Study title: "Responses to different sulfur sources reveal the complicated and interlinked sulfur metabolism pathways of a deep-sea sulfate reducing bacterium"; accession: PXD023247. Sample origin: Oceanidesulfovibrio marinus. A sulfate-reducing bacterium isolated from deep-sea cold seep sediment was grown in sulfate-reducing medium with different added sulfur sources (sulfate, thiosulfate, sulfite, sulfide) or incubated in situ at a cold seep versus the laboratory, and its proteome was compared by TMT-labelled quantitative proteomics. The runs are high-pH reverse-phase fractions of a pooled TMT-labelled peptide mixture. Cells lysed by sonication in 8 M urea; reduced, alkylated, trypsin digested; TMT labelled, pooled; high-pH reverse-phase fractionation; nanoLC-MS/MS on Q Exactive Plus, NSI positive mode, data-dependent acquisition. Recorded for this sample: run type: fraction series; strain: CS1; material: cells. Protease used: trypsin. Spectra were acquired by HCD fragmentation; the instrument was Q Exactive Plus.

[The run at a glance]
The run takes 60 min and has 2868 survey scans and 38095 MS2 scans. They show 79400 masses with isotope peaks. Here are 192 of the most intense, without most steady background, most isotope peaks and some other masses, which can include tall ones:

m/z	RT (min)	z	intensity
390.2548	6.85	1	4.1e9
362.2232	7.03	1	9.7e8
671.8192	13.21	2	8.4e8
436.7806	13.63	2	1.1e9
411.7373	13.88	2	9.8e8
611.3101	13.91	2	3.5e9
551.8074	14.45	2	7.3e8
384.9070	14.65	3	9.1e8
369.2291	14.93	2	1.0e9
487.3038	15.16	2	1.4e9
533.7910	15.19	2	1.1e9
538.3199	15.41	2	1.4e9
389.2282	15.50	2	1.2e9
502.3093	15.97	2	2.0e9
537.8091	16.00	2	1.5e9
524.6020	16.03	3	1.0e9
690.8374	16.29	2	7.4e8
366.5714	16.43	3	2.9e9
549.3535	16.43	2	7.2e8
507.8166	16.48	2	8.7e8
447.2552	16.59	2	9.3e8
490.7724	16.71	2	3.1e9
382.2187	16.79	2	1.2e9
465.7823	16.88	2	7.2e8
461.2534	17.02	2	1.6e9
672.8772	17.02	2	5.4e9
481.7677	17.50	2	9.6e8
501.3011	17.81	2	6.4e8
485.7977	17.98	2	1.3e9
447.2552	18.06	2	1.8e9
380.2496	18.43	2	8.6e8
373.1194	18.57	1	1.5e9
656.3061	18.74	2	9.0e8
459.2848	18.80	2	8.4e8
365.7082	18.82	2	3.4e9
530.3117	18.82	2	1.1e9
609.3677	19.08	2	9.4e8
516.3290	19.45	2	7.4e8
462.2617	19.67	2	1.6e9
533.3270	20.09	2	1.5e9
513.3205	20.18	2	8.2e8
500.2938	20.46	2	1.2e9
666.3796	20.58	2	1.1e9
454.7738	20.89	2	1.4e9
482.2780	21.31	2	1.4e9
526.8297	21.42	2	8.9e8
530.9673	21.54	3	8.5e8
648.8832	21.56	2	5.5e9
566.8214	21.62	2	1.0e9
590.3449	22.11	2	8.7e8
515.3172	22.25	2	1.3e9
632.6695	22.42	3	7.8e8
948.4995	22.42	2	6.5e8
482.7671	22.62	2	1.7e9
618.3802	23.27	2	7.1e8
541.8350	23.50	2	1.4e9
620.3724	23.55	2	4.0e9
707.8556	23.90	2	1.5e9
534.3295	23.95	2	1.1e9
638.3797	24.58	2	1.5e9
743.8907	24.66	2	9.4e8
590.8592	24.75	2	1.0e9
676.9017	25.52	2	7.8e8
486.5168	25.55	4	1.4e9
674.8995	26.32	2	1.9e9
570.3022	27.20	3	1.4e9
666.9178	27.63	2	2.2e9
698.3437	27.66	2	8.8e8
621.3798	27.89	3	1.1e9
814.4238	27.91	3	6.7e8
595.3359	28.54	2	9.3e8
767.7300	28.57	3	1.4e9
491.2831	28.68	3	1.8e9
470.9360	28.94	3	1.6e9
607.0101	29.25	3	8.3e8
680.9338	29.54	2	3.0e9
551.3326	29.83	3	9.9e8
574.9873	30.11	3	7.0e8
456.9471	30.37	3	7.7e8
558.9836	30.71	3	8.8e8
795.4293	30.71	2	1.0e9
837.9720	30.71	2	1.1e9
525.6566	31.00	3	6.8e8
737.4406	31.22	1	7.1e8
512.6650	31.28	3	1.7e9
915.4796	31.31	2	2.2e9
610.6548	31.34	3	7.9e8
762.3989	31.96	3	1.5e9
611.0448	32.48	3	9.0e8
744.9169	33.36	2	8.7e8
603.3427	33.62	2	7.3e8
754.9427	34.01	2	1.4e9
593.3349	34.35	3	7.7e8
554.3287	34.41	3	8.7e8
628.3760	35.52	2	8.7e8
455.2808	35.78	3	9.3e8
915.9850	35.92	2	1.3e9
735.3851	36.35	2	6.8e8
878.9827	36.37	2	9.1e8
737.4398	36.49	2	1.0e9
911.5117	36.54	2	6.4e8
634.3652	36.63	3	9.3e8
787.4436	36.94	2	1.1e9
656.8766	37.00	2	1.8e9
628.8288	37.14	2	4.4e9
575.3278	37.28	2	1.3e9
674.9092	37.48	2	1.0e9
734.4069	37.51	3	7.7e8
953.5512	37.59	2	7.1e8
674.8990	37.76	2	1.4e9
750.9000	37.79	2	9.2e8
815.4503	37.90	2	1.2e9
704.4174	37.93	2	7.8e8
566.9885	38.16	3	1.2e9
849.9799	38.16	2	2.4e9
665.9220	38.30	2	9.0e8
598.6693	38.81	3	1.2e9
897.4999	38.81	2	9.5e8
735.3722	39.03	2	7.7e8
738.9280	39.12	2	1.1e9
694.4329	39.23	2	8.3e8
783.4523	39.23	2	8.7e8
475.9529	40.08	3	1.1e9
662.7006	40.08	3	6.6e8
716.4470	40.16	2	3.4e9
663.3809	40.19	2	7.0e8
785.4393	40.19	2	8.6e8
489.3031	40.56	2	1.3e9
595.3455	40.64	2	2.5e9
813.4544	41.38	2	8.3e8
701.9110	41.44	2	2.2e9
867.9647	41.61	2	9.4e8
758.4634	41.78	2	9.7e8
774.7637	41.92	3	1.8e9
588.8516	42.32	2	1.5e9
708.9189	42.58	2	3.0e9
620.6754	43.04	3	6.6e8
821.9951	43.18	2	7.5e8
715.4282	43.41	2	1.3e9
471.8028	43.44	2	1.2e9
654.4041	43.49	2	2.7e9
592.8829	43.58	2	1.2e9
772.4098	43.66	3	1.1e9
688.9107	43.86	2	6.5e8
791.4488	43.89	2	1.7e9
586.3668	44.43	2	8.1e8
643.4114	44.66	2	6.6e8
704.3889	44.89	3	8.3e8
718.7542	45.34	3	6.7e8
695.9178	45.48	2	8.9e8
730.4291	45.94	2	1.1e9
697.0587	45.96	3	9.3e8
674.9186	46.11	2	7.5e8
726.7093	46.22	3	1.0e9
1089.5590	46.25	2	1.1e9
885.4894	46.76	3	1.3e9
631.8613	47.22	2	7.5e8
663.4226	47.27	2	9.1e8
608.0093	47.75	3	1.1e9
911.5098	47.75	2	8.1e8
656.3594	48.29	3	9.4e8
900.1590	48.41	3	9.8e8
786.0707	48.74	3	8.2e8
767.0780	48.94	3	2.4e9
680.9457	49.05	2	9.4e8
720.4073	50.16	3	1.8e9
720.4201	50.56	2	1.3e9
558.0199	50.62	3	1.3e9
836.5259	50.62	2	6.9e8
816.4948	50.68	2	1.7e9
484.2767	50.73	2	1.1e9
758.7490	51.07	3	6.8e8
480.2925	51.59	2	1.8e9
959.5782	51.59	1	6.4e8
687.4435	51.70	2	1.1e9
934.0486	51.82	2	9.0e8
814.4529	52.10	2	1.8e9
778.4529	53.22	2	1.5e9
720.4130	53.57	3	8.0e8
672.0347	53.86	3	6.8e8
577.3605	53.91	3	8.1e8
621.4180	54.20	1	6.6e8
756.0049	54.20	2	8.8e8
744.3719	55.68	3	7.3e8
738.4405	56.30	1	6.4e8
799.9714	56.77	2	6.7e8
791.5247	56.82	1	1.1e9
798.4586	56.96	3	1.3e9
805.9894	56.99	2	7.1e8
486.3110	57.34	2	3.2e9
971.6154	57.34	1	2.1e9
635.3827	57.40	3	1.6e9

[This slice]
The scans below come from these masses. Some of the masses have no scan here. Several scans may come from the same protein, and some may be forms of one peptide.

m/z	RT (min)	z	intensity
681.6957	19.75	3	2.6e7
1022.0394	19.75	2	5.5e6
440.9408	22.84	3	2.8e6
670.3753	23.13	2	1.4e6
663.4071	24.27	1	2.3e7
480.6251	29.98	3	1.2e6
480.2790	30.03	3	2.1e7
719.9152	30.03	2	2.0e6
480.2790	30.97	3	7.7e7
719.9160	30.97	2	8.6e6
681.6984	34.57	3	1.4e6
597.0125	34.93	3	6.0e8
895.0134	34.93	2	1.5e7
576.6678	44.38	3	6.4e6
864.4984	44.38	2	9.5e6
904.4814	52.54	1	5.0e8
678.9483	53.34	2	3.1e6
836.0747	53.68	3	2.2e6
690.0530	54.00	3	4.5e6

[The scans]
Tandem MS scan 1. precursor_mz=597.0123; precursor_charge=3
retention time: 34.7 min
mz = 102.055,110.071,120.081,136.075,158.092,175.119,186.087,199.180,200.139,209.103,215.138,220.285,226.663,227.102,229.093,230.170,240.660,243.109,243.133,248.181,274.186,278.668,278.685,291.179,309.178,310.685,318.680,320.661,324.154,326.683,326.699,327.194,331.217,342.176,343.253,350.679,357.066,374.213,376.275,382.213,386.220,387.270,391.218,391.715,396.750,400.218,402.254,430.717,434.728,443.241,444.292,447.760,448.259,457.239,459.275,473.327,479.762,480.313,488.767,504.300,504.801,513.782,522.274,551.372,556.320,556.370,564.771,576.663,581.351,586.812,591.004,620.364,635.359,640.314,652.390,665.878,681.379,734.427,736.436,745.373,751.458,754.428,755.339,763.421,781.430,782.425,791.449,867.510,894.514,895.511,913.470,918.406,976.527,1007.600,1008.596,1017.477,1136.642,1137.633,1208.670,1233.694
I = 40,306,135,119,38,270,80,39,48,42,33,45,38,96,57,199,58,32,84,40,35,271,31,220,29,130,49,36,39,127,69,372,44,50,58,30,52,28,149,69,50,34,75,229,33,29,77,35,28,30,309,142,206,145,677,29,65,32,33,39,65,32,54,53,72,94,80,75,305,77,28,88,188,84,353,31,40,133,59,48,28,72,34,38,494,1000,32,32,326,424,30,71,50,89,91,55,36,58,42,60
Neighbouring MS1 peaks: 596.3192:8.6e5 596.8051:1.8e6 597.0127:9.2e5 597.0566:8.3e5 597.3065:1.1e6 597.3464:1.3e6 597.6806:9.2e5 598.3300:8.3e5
Ion assignments: 782.425 [b6] | 459.275 [b3] | 781.430 [y7] | 895.511 [b7] | 652.390 [y6] | 894.514 [y8] | 444.292 [y4] | 110.071 [Imm-H] | 581.351 [y5] | 175.119 [y1] | 291.179 [y5++] | 230.170 [tag ion] | 447.760 [y8++] | 227.102 [int PE] | 1008.596 [b8] | 1007.600 [y9] | 243.133 [int EI] | 402.254 [b2] | 391.218 [y7++] | 754.428 [a6] | 382.213 [y7-H2O++] | 326.699 [y6++] | 1233.694 [y11] | 1137.633 [b9] | 331.217 [b1] | 1208.670 [b10] | 209.103 [int AH] | 102.055 [Imm-E] | 324.154 [int PPE] | 504.300 [y9++] | 158.092 [y1-NH3] | 763.421 [y7-H2O] | 1136.642 [y10] | 274.186 [y2] | 387.270 [y3] | 215.138 [int EI-CO] | 867.510 [a7] | 665.878 [y12++] | 591.004 [p-H2O+++]
Peptide call: [TMT6plex]-TAGPPEILEAHGIVR
Estimated probability: 0.99

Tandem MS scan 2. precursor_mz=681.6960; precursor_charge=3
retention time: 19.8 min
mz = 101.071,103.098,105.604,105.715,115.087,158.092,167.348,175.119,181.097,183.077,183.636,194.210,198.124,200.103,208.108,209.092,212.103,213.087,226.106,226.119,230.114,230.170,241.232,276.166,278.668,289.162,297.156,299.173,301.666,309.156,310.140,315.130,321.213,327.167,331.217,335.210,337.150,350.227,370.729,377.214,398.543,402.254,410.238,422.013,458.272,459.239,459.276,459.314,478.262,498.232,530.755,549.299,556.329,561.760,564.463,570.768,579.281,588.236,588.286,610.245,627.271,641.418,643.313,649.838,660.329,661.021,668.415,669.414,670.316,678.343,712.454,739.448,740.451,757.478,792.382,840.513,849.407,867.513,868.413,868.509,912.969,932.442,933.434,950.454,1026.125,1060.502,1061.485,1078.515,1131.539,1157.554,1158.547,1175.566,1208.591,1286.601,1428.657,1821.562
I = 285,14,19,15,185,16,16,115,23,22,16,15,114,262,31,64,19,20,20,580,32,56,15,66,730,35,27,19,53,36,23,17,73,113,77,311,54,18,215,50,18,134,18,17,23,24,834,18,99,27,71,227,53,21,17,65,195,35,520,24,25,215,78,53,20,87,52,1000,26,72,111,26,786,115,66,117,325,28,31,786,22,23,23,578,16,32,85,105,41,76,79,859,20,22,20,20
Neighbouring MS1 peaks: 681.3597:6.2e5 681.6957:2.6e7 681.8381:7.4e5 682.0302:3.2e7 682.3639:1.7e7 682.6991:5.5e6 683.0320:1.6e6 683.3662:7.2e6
Ion assignments: 669.414 [b5] | 1175.566 [y11] | 459.276 [b3] | 740.451 [b6] | 868.509 [b7] | 226.119 [int QP] | 950.454 [y9] | 588.286 [y11++] | 849.407 [y8] | 101.071 [Imm-Q] | 200.103 [int AQ] | 549.299 [y5] | 641.418 [a5] | 579.281 [y11-H2O++] | 402.254 [b2] | 840.513 [a7] | 175.119 [y1] | 198.124 [int QP-CO] | 327.167 [int PQT] | 712.454 [a6] | 1078.515 [y10] | 478.262 [y4] | 1061.485 [y10-NH3] | 1158.547 [y11-NH3] | 643.313 [y12-H2O++] | 331.217 [b1] | 1157.554 [y11-H2O] | 678.343 [y6] | 530.755 [y10-H2O++] | 276.166 [y2] | 792.382 [y7] | 230.170 [tag ion] | 556.329 [b4] | 377.214 [y3] | 309.156 [int PQT-H2O] | 230.114 [int QT] | 1060.502 [y10-H2O] | 498.232 [int PQTGN] | 297.156 [int AQP] | 627.271 [int PQTGNE] | 932.442 [y9-H2O] | 933.434 [y9-NH3] | 1286.601 [y12-NH3] | 660.329 [y6-H2O] | 212.103 [int QT-H2O] | 410.238 [int PLAQ] | 315.130 [int NEA] | 158.092 [y1-NH3]
Peptide call: [TMT6plex]-TAGPLAQPQTGNEATTTR
Estimated probability: 0.99

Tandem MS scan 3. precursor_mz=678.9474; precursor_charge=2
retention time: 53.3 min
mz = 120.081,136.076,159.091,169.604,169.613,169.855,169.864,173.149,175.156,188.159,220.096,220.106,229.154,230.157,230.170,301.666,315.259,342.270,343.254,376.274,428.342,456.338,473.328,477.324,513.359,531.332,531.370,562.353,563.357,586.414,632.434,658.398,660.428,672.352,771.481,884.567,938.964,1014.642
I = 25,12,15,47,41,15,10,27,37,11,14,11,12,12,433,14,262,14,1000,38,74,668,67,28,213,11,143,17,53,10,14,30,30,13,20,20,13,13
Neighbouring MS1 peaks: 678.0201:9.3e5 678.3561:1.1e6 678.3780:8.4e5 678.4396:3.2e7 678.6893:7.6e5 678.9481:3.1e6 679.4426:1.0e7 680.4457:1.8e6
Ion assignments: 343.254 [b1] | 456.338 [b2] | 230.170 [tag ion] | 315.259 [a1] | 428.342 [a2] | 473.328 [y2] | 376.274 [y1] | 658.398 [b4] | 771.481 [b5] | 884.567 [b6] | 1014.642 [y7] | 586.414 [y3]
Peptide call: [TMT6plex]-ILSDLLPK[TMT6plex]
Estimated probability: 0.99

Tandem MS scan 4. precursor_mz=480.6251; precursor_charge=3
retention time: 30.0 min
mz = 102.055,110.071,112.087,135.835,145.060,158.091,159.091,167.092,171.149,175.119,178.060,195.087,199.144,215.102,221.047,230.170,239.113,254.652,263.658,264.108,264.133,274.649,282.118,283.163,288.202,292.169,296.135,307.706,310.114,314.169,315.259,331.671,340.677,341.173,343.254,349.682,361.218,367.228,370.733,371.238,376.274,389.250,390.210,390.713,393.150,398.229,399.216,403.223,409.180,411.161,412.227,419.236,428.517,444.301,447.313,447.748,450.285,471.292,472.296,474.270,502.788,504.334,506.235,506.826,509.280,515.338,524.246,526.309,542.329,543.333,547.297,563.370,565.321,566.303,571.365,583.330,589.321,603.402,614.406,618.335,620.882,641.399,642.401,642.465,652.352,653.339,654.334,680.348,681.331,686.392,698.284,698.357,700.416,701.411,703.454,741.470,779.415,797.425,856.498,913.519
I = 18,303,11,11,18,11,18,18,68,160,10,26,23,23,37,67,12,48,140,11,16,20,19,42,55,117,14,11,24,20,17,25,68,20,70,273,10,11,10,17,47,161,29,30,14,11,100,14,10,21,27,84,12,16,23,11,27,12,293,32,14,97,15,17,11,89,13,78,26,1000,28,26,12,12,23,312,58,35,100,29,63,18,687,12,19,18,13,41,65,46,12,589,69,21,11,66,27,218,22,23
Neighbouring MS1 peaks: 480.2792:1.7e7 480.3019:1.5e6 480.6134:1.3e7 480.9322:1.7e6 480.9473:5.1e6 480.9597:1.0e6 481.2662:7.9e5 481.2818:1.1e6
Ion assignments: 543.333 [b3] | 642.401 [b4] | 698.357 [y6] | 583.330 [y5] | 110.071 [Imm-H] | 472.296 [b2] | 349.682 [y6++] | 797.425 [y7] | 389.250 [y3] | 175.119 [y1] | 263.658 [y4++] | 292.169 [y5++] | 399.216 [y7++] | 614.406 [a4] | 515.338 [a3] | 526.309 [y4] | 343.254 [b1] | 340.677 [y6-H2O++] | 171.149 [int VV-CO] | 230.170 [tag ion] | 741.470 [b5] | 681.331 [y6-NH3] | 288.202 [y2] | 254.652 [y4-H2O++] | 283.163 [y5-H2O++] | 680.348 [y6-H2O] | 474.270 [p-H2O+++] | 390.713 [y7-H2O++ 13C] | 390.210 [y7-H2O++] | 779.415 [y7-H2O] | 195.087 [int GH] | 310.114 [int N[Deamidated]GH] | 215.102 [int VN[Deamidated]] | 913.519 [b7] | 199.144 [int VV] | 856.498 [b6] | 411.161 [int N[Deamidated]GHT] | 314.169 [int VVN[Deamidated]] | 102.055 [Imm-E] | 167.092 [int GH-CO] | 371.238 [y3-H2O] | 315.259 [a1] | 444.301 [a2] | 296.135 [int GHT] | 566.303 [y5-NH3] | 565.321 [y5-H2O] | 239.113 [int HT] | 158.091 [y1-NH3] | 509.280 [y4-NH3] | 112.087 [Imm-R-NH3] | 409.180 [int VN[Deamidated]GH]
Peptide call: [TMT6plex]-LEAVVN[Deamidated]GHTLR isolated at M+1
Estimated probability: 0.90

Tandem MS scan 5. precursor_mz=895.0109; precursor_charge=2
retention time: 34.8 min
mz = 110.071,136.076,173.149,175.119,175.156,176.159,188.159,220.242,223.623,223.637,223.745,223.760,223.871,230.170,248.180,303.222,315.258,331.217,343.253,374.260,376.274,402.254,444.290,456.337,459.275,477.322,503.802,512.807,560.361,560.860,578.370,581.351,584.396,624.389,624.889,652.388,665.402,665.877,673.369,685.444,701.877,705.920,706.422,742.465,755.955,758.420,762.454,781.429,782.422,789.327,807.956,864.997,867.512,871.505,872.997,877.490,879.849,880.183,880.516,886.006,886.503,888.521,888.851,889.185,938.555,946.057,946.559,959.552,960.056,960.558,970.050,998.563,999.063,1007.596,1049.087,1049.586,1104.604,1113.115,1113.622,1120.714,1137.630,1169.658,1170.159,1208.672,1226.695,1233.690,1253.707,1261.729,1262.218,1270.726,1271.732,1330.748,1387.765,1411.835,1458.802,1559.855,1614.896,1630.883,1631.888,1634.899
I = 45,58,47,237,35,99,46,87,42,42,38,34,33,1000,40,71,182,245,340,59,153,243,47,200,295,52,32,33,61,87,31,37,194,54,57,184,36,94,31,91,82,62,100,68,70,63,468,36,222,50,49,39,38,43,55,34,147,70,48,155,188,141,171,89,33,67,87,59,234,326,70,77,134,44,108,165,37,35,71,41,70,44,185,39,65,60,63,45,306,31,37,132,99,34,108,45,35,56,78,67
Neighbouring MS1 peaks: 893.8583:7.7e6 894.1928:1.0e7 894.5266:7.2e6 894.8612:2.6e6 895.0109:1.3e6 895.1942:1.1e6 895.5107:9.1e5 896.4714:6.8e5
Same neutral mass as scan 1, in a different charge state and at about the same time. Shared peaks include that scan's y1, y4, y5, y6, y7, y9, y11 and y12++.
Ion assignments: 230.170 [tag ion] | 459.275 [b3] | 331.217 [b1] | 402.254 [b2] | 175.119 [y1] | 782.422 [b6] | 886.503 [p-NH3++] | 652.388 [y6] | 886.006 [p-H2O++] | 1330.748 [y12] | 1458.802 [y14] | 1387.765 [y13] | 665.877 [y12++] | 701.877 [b12++] | 303.222 [a1] | 1137.630 [b9] | 758.420 [b13++] | 1233.690 [y11] | 374.260 [a2] | 807.956 [b14++] | 444.290 [y4] | 110.071 [Imm-H] | 1007.596 [y9] | 1208.672 [b10] | 581.351 [y5] | 781.429 [y7] | 1614.896 [b14] | 877.490 [b7-H2O] | 673.369 [b11++]
Peptide call: [TMT6plex]-TAGPPEILEAHGIVR
Estimated probability: 0.99
Probable second peptide in the scan: [TMT6plex]-ILQTGPTTEVYQK[TMT6plex]PSTTK[TMT6plex], 3+, precursor 893.86. Ions: 376.274 [y1] | 456.337 [b2] | 477.322 [y2] | 578.370 [y3] | 584.396 [b3] | 665.402 [y4] | 685.444 [b4] | 742.465 [b5] | 762.454 [y5]

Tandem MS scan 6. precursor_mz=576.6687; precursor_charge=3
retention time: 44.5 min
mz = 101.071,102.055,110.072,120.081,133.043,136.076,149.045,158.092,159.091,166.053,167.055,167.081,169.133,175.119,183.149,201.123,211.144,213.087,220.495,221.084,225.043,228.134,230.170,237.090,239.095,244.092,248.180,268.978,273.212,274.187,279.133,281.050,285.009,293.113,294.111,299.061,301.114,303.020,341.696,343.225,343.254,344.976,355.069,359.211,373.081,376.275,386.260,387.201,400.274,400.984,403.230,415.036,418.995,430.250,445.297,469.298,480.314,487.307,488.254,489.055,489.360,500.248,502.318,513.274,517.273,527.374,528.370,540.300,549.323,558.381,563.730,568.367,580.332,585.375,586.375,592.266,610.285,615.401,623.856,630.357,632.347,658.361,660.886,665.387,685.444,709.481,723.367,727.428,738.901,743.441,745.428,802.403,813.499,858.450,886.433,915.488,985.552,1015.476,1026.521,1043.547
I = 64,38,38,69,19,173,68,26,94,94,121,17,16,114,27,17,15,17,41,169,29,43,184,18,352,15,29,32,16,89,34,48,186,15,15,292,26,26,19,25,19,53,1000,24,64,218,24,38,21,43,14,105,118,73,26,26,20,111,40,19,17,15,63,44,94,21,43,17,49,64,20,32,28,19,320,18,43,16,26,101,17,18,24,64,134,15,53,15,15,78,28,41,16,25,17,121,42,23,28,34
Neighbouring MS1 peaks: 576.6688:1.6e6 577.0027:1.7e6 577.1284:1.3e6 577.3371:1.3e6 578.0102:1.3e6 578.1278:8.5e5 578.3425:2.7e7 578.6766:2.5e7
Ion assignments: 586.375 [b4] | 230.170 [tag ion] | 685.444 [b5] | 915.488 [y8] | 175.119 [y1] | 487.307 [b3] | 630.357 [y5] | 517.273 [y4] | 274.187 [y2] | 743.441 [y6] | 558.381 [a4] | 101.071 [Imm-Q] | 513.274 [y9-H2O++] | 985.552 [b8] | 102.055 [Imm-E] | 1043.547 [y9] | 568.367 [b4-H2O] | 1026.521 [y9-NH3] | 469.298 [b3-H2O] | 158.092 [y1-NH3] | 301.114 [int QGD] | 400.274 [b2] | 813.499 [b6] | 500.248 [y4-NH3] | 403.230 [y3]
Peptide call: [TMT6plex]-GLSVVQGDLINEVR
Estimated probability: 0.99

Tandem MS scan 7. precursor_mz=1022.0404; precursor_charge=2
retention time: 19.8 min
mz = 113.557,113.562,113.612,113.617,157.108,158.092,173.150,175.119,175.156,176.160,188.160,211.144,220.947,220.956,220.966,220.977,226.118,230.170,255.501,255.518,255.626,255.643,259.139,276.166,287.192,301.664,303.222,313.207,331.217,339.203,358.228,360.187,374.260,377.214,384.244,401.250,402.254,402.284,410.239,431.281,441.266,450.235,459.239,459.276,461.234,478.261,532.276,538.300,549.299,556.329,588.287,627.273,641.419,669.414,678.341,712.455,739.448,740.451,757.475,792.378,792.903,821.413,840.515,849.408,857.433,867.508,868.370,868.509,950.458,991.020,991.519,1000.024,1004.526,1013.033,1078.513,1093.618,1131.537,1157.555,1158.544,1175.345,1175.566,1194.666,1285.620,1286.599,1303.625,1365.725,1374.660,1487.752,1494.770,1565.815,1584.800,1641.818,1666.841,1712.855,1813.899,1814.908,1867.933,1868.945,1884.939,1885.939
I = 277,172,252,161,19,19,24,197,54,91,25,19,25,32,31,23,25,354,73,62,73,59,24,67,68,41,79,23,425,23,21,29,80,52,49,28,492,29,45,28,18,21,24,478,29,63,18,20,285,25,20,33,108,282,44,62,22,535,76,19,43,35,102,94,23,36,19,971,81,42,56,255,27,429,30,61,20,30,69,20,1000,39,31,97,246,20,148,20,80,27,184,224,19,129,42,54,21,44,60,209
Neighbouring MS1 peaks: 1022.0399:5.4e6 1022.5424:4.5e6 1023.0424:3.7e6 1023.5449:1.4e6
Same neutral mass as scan 2, at another charge and at about the same time. Shared peaks include scan 2's y5, y6, y7, y8, y9, y10, y11 and y11++.
Ion assignments: 1175.566 [y11] | 868.509 [b7] | 740.451 [b6] | 402.254 [b2] | 459.276 [b3] | 1013.033 [p-H2O++] | 331.217 [b1] | 230.170 [tag ion] | 549.299 [y5] | 669.414 [b5] | 1303.625 [y12] | 1641.818 [y16] | 175.119 [y1] | 1584.800 [y15] | 1374.660 [y13] | 1712.855 [y17] | 641.419 [a5] | 840.515 [a7] | 1286.599 [y12-NH3] | 849.408 [y8] | 950.458 [y9] | 374.260 [a2] | 1494.770 [b13] | 303.222 [a1] | 1158.544 [y11-NH3] | 276.166 [y2] | 478.261 [y4] | 712.455 [a6] | 1093.618 [b9] | 377.214 [y3] | 384.244 [b2-H2O] | 410.239 [int PLAQ] | 678.341 [y6] | 1868.945 [b17] | 792.903 [y15++] | 1194.666 [b10] | 821.413 [y16++] | 627.273 [int PQTGNE] | 1285.620 [y12-H2O] | 1157.555 [y11-H2O] | 1078.513 [y10] | 360.187 [y3-NH3] | 461.234 [y4-NH3] | 431.281 [a3] | 1565.815 [b14] | 556.329 [b4] | 226.118 [int QP] | 259.139 [y2-NH3] | 339.203 [int AGPL] | 588.287 [y11++] | 1365.725 [b12] | 1487.752 [y14] | 211.144 [int PL] | 157.108 [y1-H2O] | 792.378 [y7] | 158.092 [y1-NH3] | 532.276 [y5-NH3] | 441.266 [b3-H2O]
Peptide call: [TMT6plex]-TAGPLAQPQTGNEATTTR
Estimated probability: 0.99

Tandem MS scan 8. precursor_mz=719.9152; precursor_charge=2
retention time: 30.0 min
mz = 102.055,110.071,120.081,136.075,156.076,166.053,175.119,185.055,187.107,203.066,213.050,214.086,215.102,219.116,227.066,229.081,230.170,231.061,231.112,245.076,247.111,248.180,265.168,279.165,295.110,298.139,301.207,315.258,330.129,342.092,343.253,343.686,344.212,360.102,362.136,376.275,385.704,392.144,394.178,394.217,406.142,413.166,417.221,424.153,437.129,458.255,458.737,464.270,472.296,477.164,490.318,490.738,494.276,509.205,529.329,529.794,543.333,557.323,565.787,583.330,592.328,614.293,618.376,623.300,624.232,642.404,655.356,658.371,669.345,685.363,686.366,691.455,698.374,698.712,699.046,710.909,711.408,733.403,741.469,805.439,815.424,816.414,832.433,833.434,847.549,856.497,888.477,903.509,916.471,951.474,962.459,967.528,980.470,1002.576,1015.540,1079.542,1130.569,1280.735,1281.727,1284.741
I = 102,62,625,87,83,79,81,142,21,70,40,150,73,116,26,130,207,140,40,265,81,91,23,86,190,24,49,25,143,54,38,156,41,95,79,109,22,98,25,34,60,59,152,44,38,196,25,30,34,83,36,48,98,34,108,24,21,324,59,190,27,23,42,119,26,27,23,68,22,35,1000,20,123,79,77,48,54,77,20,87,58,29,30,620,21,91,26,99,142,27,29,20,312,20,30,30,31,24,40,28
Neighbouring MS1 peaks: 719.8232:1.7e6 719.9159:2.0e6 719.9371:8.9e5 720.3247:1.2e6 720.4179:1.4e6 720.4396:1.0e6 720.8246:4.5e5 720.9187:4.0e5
Ion assignments: 230.170 [tag ion] | 583.330 [y5] | 102.055 [Imm-E] | 856.497 [b6] | 175.119 [y1] | 110.071 [Imm-H] | 711.408 [p-H2O++ 13C] | 710.909 [p-H2O++] | 343.253 [b1] | 472.296 [b2] | 1079.542 [y10-NH3] | 642.404 [b4] | 315.258 [a1] | 543.333 [b3] | 967.528 [y9] | 741.469 [b5]
Peptide call: [TMT6plex]-LEAVVN[Deamidated]GHTLR
Estimated probability: 0.65

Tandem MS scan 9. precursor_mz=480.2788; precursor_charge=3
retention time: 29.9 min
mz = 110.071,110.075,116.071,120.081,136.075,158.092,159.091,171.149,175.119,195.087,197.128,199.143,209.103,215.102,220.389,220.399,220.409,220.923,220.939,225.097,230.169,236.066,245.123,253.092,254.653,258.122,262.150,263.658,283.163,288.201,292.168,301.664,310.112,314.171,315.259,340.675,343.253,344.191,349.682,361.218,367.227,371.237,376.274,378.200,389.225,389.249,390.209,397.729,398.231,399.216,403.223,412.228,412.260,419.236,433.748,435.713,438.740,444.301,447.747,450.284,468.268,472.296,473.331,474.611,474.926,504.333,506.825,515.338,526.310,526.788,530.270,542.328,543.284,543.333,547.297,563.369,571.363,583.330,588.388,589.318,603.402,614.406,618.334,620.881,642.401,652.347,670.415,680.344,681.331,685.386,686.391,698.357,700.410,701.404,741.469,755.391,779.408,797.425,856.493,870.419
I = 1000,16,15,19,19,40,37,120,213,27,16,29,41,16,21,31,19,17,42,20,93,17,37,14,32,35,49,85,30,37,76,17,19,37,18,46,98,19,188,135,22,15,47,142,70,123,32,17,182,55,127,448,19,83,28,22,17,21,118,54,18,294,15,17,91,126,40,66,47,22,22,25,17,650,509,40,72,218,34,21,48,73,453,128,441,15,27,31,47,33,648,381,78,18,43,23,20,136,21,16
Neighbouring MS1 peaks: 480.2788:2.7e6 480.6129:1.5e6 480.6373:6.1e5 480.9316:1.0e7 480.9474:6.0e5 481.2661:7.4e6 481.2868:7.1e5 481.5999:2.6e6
Ion assignments: 110.071 [Imm-H] | 543.333 [b3] | 642.401 [b4] | 698.357 [y6] | 472.296 [b2] | 583.330 [y5] | 175.119 [y1] | 349.682 [y6++] | 797.425 [y7] | 389.249 [y3] | 171.149 [int VV-CO] | 343.253 [b1] | 230.169 [tag ion] | 263.658 [y4++] | 292.168 [y5++] | 614.406 [a4] | 515.338 [a3] | 399.216 [y7++] | 526.310 [y4] | 681.331 [y6-NH3] | 340.675 [y6-H2O++] | 741.469 [b5] | 158.092 [y1-NH3] | 288.201 [y2] | 314.171 [int VVN[Deamidated]] | 390.209 [y7-H2O++] | 254.653 [y4-H2O++] | 680.344 [y6-H2O] | 283.163 [y5-H2O++] | 199.143 [int VV] | 195.087 [int GH] | 856.493 [b6] | 444.301 [a2] | 779.408 [y7-H2O] | 310.112 [int N[Deamidated]GH] | 315.259 [a1] | 215.102 [int VN[Deamidated]] | 371.237 [y3-H2O]
Peptide call: [TMT6plex]-LEAVVN[Deamidated]GHTLR
Estimated probability: 0.99

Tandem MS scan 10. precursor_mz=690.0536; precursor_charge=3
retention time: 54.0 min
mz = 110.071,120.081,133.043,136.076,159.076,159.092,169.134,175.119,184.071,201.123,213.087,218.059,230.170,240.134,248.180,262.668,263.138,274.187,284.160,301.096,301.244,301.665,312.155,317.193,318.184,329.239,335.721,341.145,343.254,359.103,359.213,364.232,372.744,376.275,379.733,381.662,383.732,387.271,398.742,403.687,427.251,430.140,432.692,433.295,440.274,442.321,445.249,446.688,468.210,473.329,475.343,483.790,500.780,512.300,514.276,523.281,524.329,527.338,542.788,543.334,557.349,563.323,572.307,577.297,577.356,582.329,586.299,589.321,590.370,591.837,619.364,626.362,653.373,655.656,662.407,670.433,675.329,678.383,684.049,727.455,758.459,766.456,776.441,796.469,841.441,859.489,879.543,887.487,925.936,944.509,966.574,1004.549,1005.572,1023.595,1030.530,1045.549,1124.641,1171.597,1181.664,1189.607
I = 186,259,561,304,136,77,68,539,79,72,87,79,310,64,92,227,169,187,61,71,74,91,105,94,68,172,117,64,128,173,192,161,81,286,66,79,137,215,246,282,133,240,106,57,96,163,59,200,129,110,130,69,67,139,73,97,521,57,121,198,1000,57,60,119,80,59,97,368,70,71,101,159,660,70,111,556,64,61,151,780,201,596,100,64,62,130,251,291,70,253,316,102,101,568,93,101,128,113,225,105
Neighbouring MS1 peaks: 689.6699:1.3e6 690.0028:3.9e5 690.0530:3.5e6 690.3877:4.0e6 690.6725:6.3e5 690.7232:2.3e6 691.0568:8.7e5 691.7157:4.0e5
Ion assignments: 557.349 [b3] | 727.455 [b5] | 653.373 [y5] | 766.456 [y6] | 1023.595 [y9] | 133.043 [Imm-C(cam)] | 670.433 [b4] | 175.119 [y1] | 524.329 [y4] | 966.574 [y8] | 230.170 [tag ion] | 887.487 [b6] | 944.509 [b7] | 879.543 [y7] | 262.668 [y4++] | 1181.664 [y11] | 387.271 [y3] | 274.187 [y2] | 110.071 [Imm-H] | 329.239 [b1] | 442.321 [b2] | 684.049 [p-H2O+++] | 512.300 [y9++] | 383.732 [y6++] | 159.076 [int GT] | 859.489 [a6] | 1124.641 [y10] | 1171.597 [b10-H2O] | 1189.607 [b10] | 1045.549 [b8] | 440.274 [y7++] | 218.059 [int GC[Carbamidomethyl]] | 301.244 [a1] | 201.123 [int SL] | 483.790 [y8++] | 318.184 [y5-H2O++] | 841.441 [b14++] | 582.329 [y11-H2O++]
Peptide call: [TMT6plex]-VLDLGC[Carbamidomethyl]GTGSLLEHLVR
Estimated probability: 0.99

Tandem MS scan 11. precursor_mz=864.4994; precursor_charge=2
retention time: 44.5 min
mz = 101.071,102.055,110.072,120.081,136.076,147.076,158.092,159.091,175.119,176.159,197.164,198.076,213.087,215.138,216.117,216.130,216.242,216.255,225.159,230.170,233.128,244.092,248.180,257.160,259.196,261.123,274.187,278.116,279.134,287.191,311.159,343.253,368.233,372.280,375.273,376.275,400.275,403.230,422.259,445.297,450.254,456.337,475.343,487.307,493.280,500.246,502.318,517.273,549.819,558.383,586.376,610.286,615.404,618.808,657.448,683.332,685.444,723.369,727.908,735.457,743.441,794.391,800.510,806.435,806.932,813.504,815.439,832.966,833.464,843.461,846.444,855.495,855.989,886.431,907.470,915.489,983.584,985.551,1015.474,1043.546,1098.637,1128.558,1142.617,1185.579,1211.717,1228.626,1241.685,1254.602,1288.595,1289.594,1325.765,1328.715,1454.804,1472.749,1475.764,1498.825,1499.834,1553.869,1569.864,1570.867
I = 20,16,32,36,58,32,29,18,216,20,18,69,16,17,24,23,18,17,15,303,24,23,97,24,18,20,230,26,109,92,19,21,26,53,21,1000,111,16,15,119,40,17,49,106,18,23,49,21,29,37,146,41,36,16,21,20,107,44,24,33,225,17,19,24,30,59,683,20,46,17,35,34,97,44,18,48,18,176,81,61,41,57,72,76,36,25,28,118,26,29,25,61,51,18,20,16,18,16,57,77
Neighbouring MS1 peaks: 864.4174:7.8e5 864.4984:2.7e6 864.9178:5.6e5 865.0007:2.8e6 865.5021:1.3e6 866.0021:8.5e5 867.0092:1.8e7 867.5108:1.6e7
The same neutral mass as scan 6, in a different charge state and at about the same time. Recurring here: that scan's b8, y1, y2, y3, y4, y6, y8 and y9.
Ion assignments: 230.170 [tag ion] | 274.187 [y2] | 743.441 [y6] | 175.119 [y1] | 985.551 [b8] | 586.376 [b4] | 400.275 [b2] | 685.444 [b5] | 487.307 [b3] | 855.989 [p-NH3++] | 287.191 [b1] | 1142.617 [y10] | 1328.715 [y12] | 1043.546 [y9] | 813.504 [b6] | 372.280 [a2] | 1454.804 [b12] | 915.489 [y8] | 1098.637 [b9] | 558.383 [a4] | 1211.717 [b10] | 855.495 [p-H2O++] | 158.092 [y1-NH3] | 1241.685 [y11] | 1325.765 [b11] | 257.160 [y2-NH3] | 500.246 [y4-NH3] | 517.273 [y4] | 657.448 [a5] | 101.071 [Imm-Q] | 259.196 [a1] | 1553.869 [b13] | 102.055 [Imm-E] | 403.230 [y3]
Peptide call: [TMT6plex]-GLSVVQGDLINEVR
Estimated probability: 0.99

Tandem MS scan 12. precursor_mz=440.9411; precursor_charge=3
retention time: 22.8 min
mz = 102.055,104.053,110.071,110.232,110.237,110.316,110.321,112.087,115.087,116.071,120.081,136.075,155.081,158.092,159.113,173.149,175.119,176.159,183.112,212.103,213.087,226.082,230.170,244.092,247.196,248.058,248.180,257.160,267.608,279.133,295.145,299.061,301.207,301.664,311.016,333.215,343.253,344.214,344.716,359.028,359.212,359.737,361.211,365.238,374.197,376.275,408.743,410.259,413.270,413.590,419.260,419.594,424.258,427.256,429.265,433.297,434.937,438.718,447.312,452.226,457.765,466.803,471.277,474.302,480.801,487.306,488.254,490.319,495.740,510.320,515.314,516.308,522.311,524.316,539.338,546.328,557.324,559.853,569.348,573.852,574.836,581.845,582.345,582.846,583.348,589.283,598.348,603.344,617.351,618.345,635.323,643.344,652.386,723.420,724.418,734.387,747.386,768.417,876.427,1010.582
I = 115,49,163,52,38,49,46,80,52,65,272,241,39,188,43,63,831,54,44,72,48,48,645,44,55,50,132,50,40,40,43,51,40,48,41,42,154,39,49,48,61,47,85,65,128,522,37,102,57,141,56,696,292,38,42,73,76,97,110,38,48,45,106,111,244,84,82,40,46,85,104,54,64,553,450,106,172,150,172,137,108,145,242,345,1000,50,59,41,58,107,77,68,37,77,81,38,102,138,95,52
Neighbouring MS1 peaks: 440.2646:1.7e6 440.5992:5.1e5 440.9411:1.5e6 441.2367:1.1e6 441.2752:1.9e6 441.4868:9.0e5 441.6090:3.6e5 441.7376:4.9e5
Ion assignments: 175.119 [y1] | 230.170 [tag ion] | 524.316 [b5++] | 424.258 [b3++] | 480.801 [b4++] | 158.092 [y1-NH3] | 573.852 [b6++] | 102.055 [Imm-E] | 474.302 [y4] | 515.314 [b5-H2O++] | 361.211 [b1] | 112.087 [Imm-R-NH3] | 434.937 [p-H2O+++] | 257.160 [y2-NH3] | 104.053 [Imm-M] | 359.737 [b2++] | 333.215 [a1] | 603.344 [y5]
Peptide call: [TMT6plex]-MK[TMT6plex]EISVR
Estimated probability: 0.99

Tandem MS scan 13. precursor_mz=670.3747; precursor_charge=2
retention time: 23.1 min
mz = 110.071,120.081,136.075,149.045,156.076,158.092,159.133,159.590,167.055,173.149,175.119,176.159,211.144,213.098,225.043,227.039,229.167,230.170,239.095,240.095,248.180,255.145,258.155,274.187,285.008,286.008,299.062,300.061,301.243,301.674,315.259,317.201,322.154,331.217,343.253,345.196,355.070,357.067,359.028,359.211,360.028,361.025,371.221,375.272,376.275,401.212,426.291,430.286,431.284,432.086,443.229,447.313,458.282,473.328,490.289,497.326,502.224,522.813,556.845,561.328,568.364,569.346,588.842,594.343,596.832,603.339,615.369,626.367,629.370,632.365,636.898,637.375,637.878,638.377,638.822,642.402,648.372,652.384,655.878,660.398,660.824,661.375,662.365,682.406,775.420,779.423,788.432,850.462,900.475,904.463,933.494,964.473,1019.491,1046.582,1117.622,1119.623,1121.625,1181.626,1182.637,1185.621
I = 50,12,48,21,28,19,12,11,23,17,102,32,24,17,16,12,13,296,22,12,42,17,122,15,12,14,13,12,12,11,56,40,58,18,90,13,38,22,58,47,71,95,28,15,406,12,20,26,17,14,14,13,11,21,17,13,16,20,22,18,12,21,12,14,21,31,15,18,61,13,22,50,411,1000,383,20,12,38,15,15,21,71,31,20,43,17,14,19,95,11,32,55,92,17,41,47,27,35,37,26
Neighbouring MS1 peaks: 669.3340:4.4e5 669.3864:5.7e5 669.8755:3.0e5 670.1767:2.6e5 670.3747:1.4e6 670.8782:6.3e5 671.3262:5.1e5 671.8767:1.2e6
Ion assignments: 638.377 [p-CH4SO++] | 376.275 [y1] | 230.170 [tag ion] | 900.475 [b6-CH4SO] | 343.253 [b1] | 661.375 [p-H2O++] | 315.259 [a1] | 964.473 [b6] | 933.494 [y6-CH4SO] | 426.291 [b2-CH4SO] | 682.406 [b5-CH4SO] | 850.462 [y5] | 561.328 [b3] | 779.423 [y4] | 490.289 [b2] | 594.343 [y2] | 497.326 [b3-CH4SO] | 632.365 [b4] | 568.364 [b4-CH4SO]
Peptide call: [TMT6plex]-LM[Oxidation]AANW[Dioxidation]K[TMT6plex]
Estimated probability: 0.40

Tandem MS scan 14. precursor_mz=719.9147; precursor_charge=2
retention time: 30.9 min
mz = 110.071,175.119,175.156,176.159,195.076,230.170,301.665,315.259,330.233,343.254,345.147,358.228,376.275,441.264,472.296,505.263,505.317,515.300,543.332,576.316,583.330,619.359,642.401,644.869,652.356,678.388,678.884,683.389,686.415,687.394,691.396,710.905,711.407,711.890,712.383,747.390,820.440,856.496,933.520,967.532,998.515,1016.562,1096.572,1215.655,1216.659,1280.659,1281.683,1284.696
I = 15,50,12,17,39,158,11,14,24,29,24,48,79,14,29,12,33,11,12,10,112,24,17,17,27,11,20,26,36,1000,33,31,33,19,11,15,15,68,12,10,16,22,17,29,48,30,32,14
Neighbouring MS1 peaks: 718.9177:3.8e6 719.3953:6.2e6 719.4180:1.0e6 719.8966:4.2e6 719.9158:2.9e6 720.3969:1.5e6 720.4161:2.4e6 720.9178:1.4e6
The same neutral mass as scan 9, at another charge. The peaks in common include that scan's b1, b2, b3, b4, b6, y1 and y5.
Ion assignments: 230.170 [tag ion] | 583.330 [y5] | 856.496 [b6] | 175.119 [y1] | 711.407 [p-H2O++ 13C] | 710.905 [p-H2O++] | 472.296 [b2] | 343.254 [b1] | 1096.572 [y10] | 642.401 [b4] | 110.071 [Imm-H] | 315.259 [a1] | 543.332 [b3] | 967.532 [y9] | 576.316 [b9++]
Peptide call: [TMT6plex]-LEAVVN[Deamidated]GHTLR
Estimated probability: 0.99

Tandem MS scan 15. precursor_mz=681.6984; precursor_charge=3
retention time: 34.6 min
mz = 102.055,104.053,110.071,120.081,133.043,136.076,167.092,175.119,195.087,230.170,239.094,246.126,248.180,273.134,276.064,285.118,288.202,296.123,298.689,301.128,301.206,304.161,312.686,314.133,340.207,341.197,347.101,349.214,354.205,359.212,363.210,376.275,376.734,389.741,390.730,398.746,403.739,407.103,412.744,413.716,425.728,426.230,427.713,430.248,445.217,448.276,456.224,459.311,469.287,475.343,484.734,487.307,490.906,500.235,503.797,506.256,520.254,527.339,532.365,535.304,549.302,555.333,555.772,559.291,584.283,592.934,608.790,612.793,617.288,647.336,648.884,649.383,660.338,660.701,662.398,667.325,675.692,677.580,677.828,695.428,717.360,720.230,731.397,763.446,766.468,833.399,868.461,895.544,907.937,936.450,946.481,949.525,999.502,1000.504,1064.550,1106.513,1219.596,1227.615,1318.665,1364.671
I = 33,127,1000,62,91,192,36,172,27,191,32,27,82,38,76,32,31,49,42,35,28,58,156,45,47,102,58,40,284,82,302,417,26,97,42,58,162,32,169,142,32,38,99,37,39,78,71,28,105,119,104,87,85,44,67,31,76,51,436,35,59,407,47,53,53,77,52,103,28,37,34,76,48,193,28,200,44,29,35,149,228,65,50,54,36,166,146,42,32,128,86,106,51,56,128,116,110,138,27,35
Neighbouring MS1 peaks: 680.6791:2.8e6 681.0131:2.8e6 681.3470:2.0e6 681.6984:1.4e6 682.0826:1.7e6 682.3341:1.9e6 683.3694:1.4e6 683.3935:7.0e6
Ion assignments: 110.071 [Imm-H] | 363.210 [b5++] | 354.205 [b5-H2O++] | 230.170 [tag ion] | 175.119 [y1] | 412.744 [b6++] | 833.399 [y7] | 403.739 [b6-H2O++] | 312.686 [b4++] | 1106.513 [y9] | 1219.596 [y10] | 469.287 [b7++] | 133.043 [Imm-C(cam)] | 487.307 [b3] | 946.481 [y8] | 549.302 [b8++] | 304.161 [y2] | 675.692 [p-H2O+++] | 647.336 [y5] | 102.055 [Imm-E] | 459.311 [a3] | 1318.665 [y11]
Peptide call: [TMT6plex]-SGLHTVLC[Carbamidomethyl]IGETLEER
Estimated probability: 0.99
Probable second peptide in the scan: [TMT6plex]-EPVPSEMC[Carbamidomethyl]DAYGVK[TMT6plex], 3+, precursor 680.68. Ions: 376.275 [y1] | 475.343 [y2] | 532.365 [y3] | 555.333 [b3] | 695.428 [y4] | 766.468 [y5] | 868.461 [b6] | 999.502 [b7]

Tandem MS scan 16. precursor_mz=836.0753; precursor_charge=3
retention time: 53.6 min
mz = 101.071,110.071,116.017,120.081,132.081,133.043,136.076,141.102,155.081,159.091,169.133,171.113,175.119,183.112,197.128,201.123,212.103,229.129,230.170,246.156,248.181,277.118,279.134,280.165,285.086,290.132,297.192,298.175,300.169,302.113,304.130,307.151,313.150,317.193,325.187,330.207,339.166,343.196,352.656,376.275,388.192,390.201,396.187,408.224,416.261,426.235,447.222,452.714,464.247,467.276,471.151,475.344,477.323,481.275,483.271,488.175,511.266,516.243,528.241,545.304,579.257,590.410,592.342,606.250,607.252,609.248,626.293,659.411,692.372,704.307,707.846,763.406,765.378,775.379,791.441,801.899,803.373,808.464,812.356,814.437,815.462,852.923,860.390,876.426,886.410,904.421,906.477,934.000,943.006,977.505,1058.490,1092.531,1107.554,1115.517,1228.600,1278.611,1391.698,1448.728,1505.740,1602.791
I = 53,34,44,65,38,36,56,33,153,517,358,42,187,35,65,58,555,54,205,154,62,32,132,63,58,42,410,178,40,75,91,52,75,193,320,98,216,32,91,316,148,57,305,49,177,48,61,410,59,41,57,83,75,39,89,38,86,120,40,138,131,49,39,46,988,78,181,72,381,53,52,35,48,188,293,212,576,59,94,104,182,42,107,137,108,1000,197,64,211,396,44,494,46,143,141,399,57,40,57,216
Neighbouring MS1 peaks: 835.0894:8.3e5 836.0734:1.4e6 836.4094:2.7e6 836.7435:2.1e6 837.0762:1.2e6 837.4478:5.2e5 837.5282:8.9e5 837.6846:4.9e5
Ion assignments: 904.421 [b6] | 607.252 [b3] | 803.373 [b5] | 212.103 [int PGG] | 159.091 [Imm-W] | 1092.531 [y10] | 1278.611 [y11] | 977.505 [y9] | 692.372 [y6] | 169.133 [int PV-CO] | 325.187 [int PGGL] | 791.441 [y7] | 1602.791 [y15] | 801.899 [y15++] | 230.170 [tag ion] | 317.193 [y3] | 775.379 [a5] | 175.119 [y1] | 626.293 [int PGGLWD] | 298.175 [int PVT] | 416.261 [y4] | 246.156 [y2] | 155.081 [int PG] | 1115.517 [b9] | 1228.600 [b10] | 545.304 [y5] | 876.426 [a6] | 579.257 [a3] | 886.410 [b6-H2O] | 511.266 [int PGGLW] | 302.113 [int WD] | 313.150 [int TPGG] | 120.081 [Imm-F] | 197.128 [int PV] | 280.165 [int PVT-H2O] | 447.222 [b2] | 201.123 [int VT] | 390.201 [b1] | 1391.698 [y12] | 1505.740 [y14] | 229.129 [y2-NH3] | 704.307 [b4] | 1058.490 [b8] | 171.113 [int GL] | 300.169 [y3-NH3] | 1448.728 [y13] | 488.175 [int WDAD] | 133.043 [Imm-C(cam)] | 183.112 [int VT-H2O] | 277.118 [int FE]
Peptide call: [TMT6plex]-C[Carbamidomethyl]GC[Carbamidomethyl]PVTPGGLWDADVFEVAAR
Estimated probability: 0.99

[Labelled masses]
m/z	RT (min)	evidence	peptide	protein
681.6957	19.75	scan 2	[TMT6plex]-TAGPLAQPQTGNEATTTR	Ig-like domain-containing protein (A0ABX6NC27)
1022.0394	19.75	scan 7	[TMT6plex]-TAGPLAQPQTGNEATTTR	Ig-like domain-containing protein (A0ABX6NC27)
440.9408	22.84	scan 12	[TMT6plex]-MK[TMT6plex]EISVR	Osmotically inducible protein OsmC (A0A6P1ZK12)
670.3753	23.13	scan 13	[TMT6plex]-LM[Oxidation]AANW[Dioxidation]K[TMT6plex] (only a guess)	tpiA, if the peptide is right
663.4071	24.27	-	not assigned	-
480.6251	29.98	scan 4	[TMT6plex]-LEAVVN[Deamidated]GHTLR isolated at M+1	Osmotically inducible protein OsmC (A0A6P1ZK12)
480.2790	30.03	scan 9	[TMT6plex]-LEAVVN[Deamidated]GHTLR	Osmotically inducible protein OsmC (A0A6P1ZK12)
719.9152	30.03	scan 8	[TMT6plex]-LEAVVN[Deamidated]GHTLR (uncertain)	Osmotically inducible protein OsmC (A0A6P1ZK12), if the peptide is right
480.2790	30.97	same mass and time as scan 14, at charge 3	[TMT6plex]-LEAVVN[Deamidated]GHTLR	Osmotically inducible protein OsmC (A0A6P1ZK12)
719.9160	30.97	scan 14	[TMT6plex]-LEAVVN[Deamidated]GHTLR	Osmotically inducible protein OsmC (A0A6P1ZK12)
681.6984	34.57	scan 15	[TMT6plex]-SGLHTVLC[Carbamidomethyl]IGETLEER	tpiA
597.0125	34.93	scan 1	[TMT6plex]-TAGPPEILEAHGIVR	tpiA
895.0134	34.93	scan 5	[TMT6plex]-TAGPPEILEAHGIVR	tpiA
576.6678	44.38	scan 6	[TMT6plex]-GLSVVQGDLINEVR	metW
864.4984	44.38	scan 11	[TMT6plex]-GLSVVQGDLINEVR	metW
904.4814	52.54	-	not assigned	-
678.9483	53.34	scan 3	[TMT6plex]-ILSDLLPK[TMT6plex]	tpiA
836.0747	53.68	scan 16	[TMT6plex]-C[Carbamidomethyl]GC[Carbamidomethyl]PVTPGGLWDADVFEVAAR	Ig-like domain-containing protein (A0ABX6NC27)
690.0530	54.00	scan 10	[TMT6plex]-VLDLGC[Carbamidomethyl]GTGSLLEHLVR	metW

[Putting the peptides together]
- Scans 1, 3, 5 and 15: 3 peptides of Triosephosphate isomerase (tpiA, A0ABX6NBZ8). These scans cover residues 120-135, 179-193 and 195-202 of its 250 residues. Scan 13 may belong here too.
- Scans 2, 7 and 16: 2 peptides of Ig-like domain-containing protein (E8L03_04075, A0ABX6NC27). These scans cover residues 107-124 and 173-193 of its 251 residues.
- Scans 4, 9, 12 and 14: 2 peptides of Osmotically inducible protein OsmC (DQK91_04520, A0A6P1ZK12). These scans cover residues 1-7 and 14-24 of its 131 residues. Scan 8 may belong here too.
- Scans 6, 10 and 11: 2 peptides of Methionine biosynthesis protein MetW (metW, A0ABX6NGH1). These scans cover residues 18-34 and 57-70 of its 200 residues.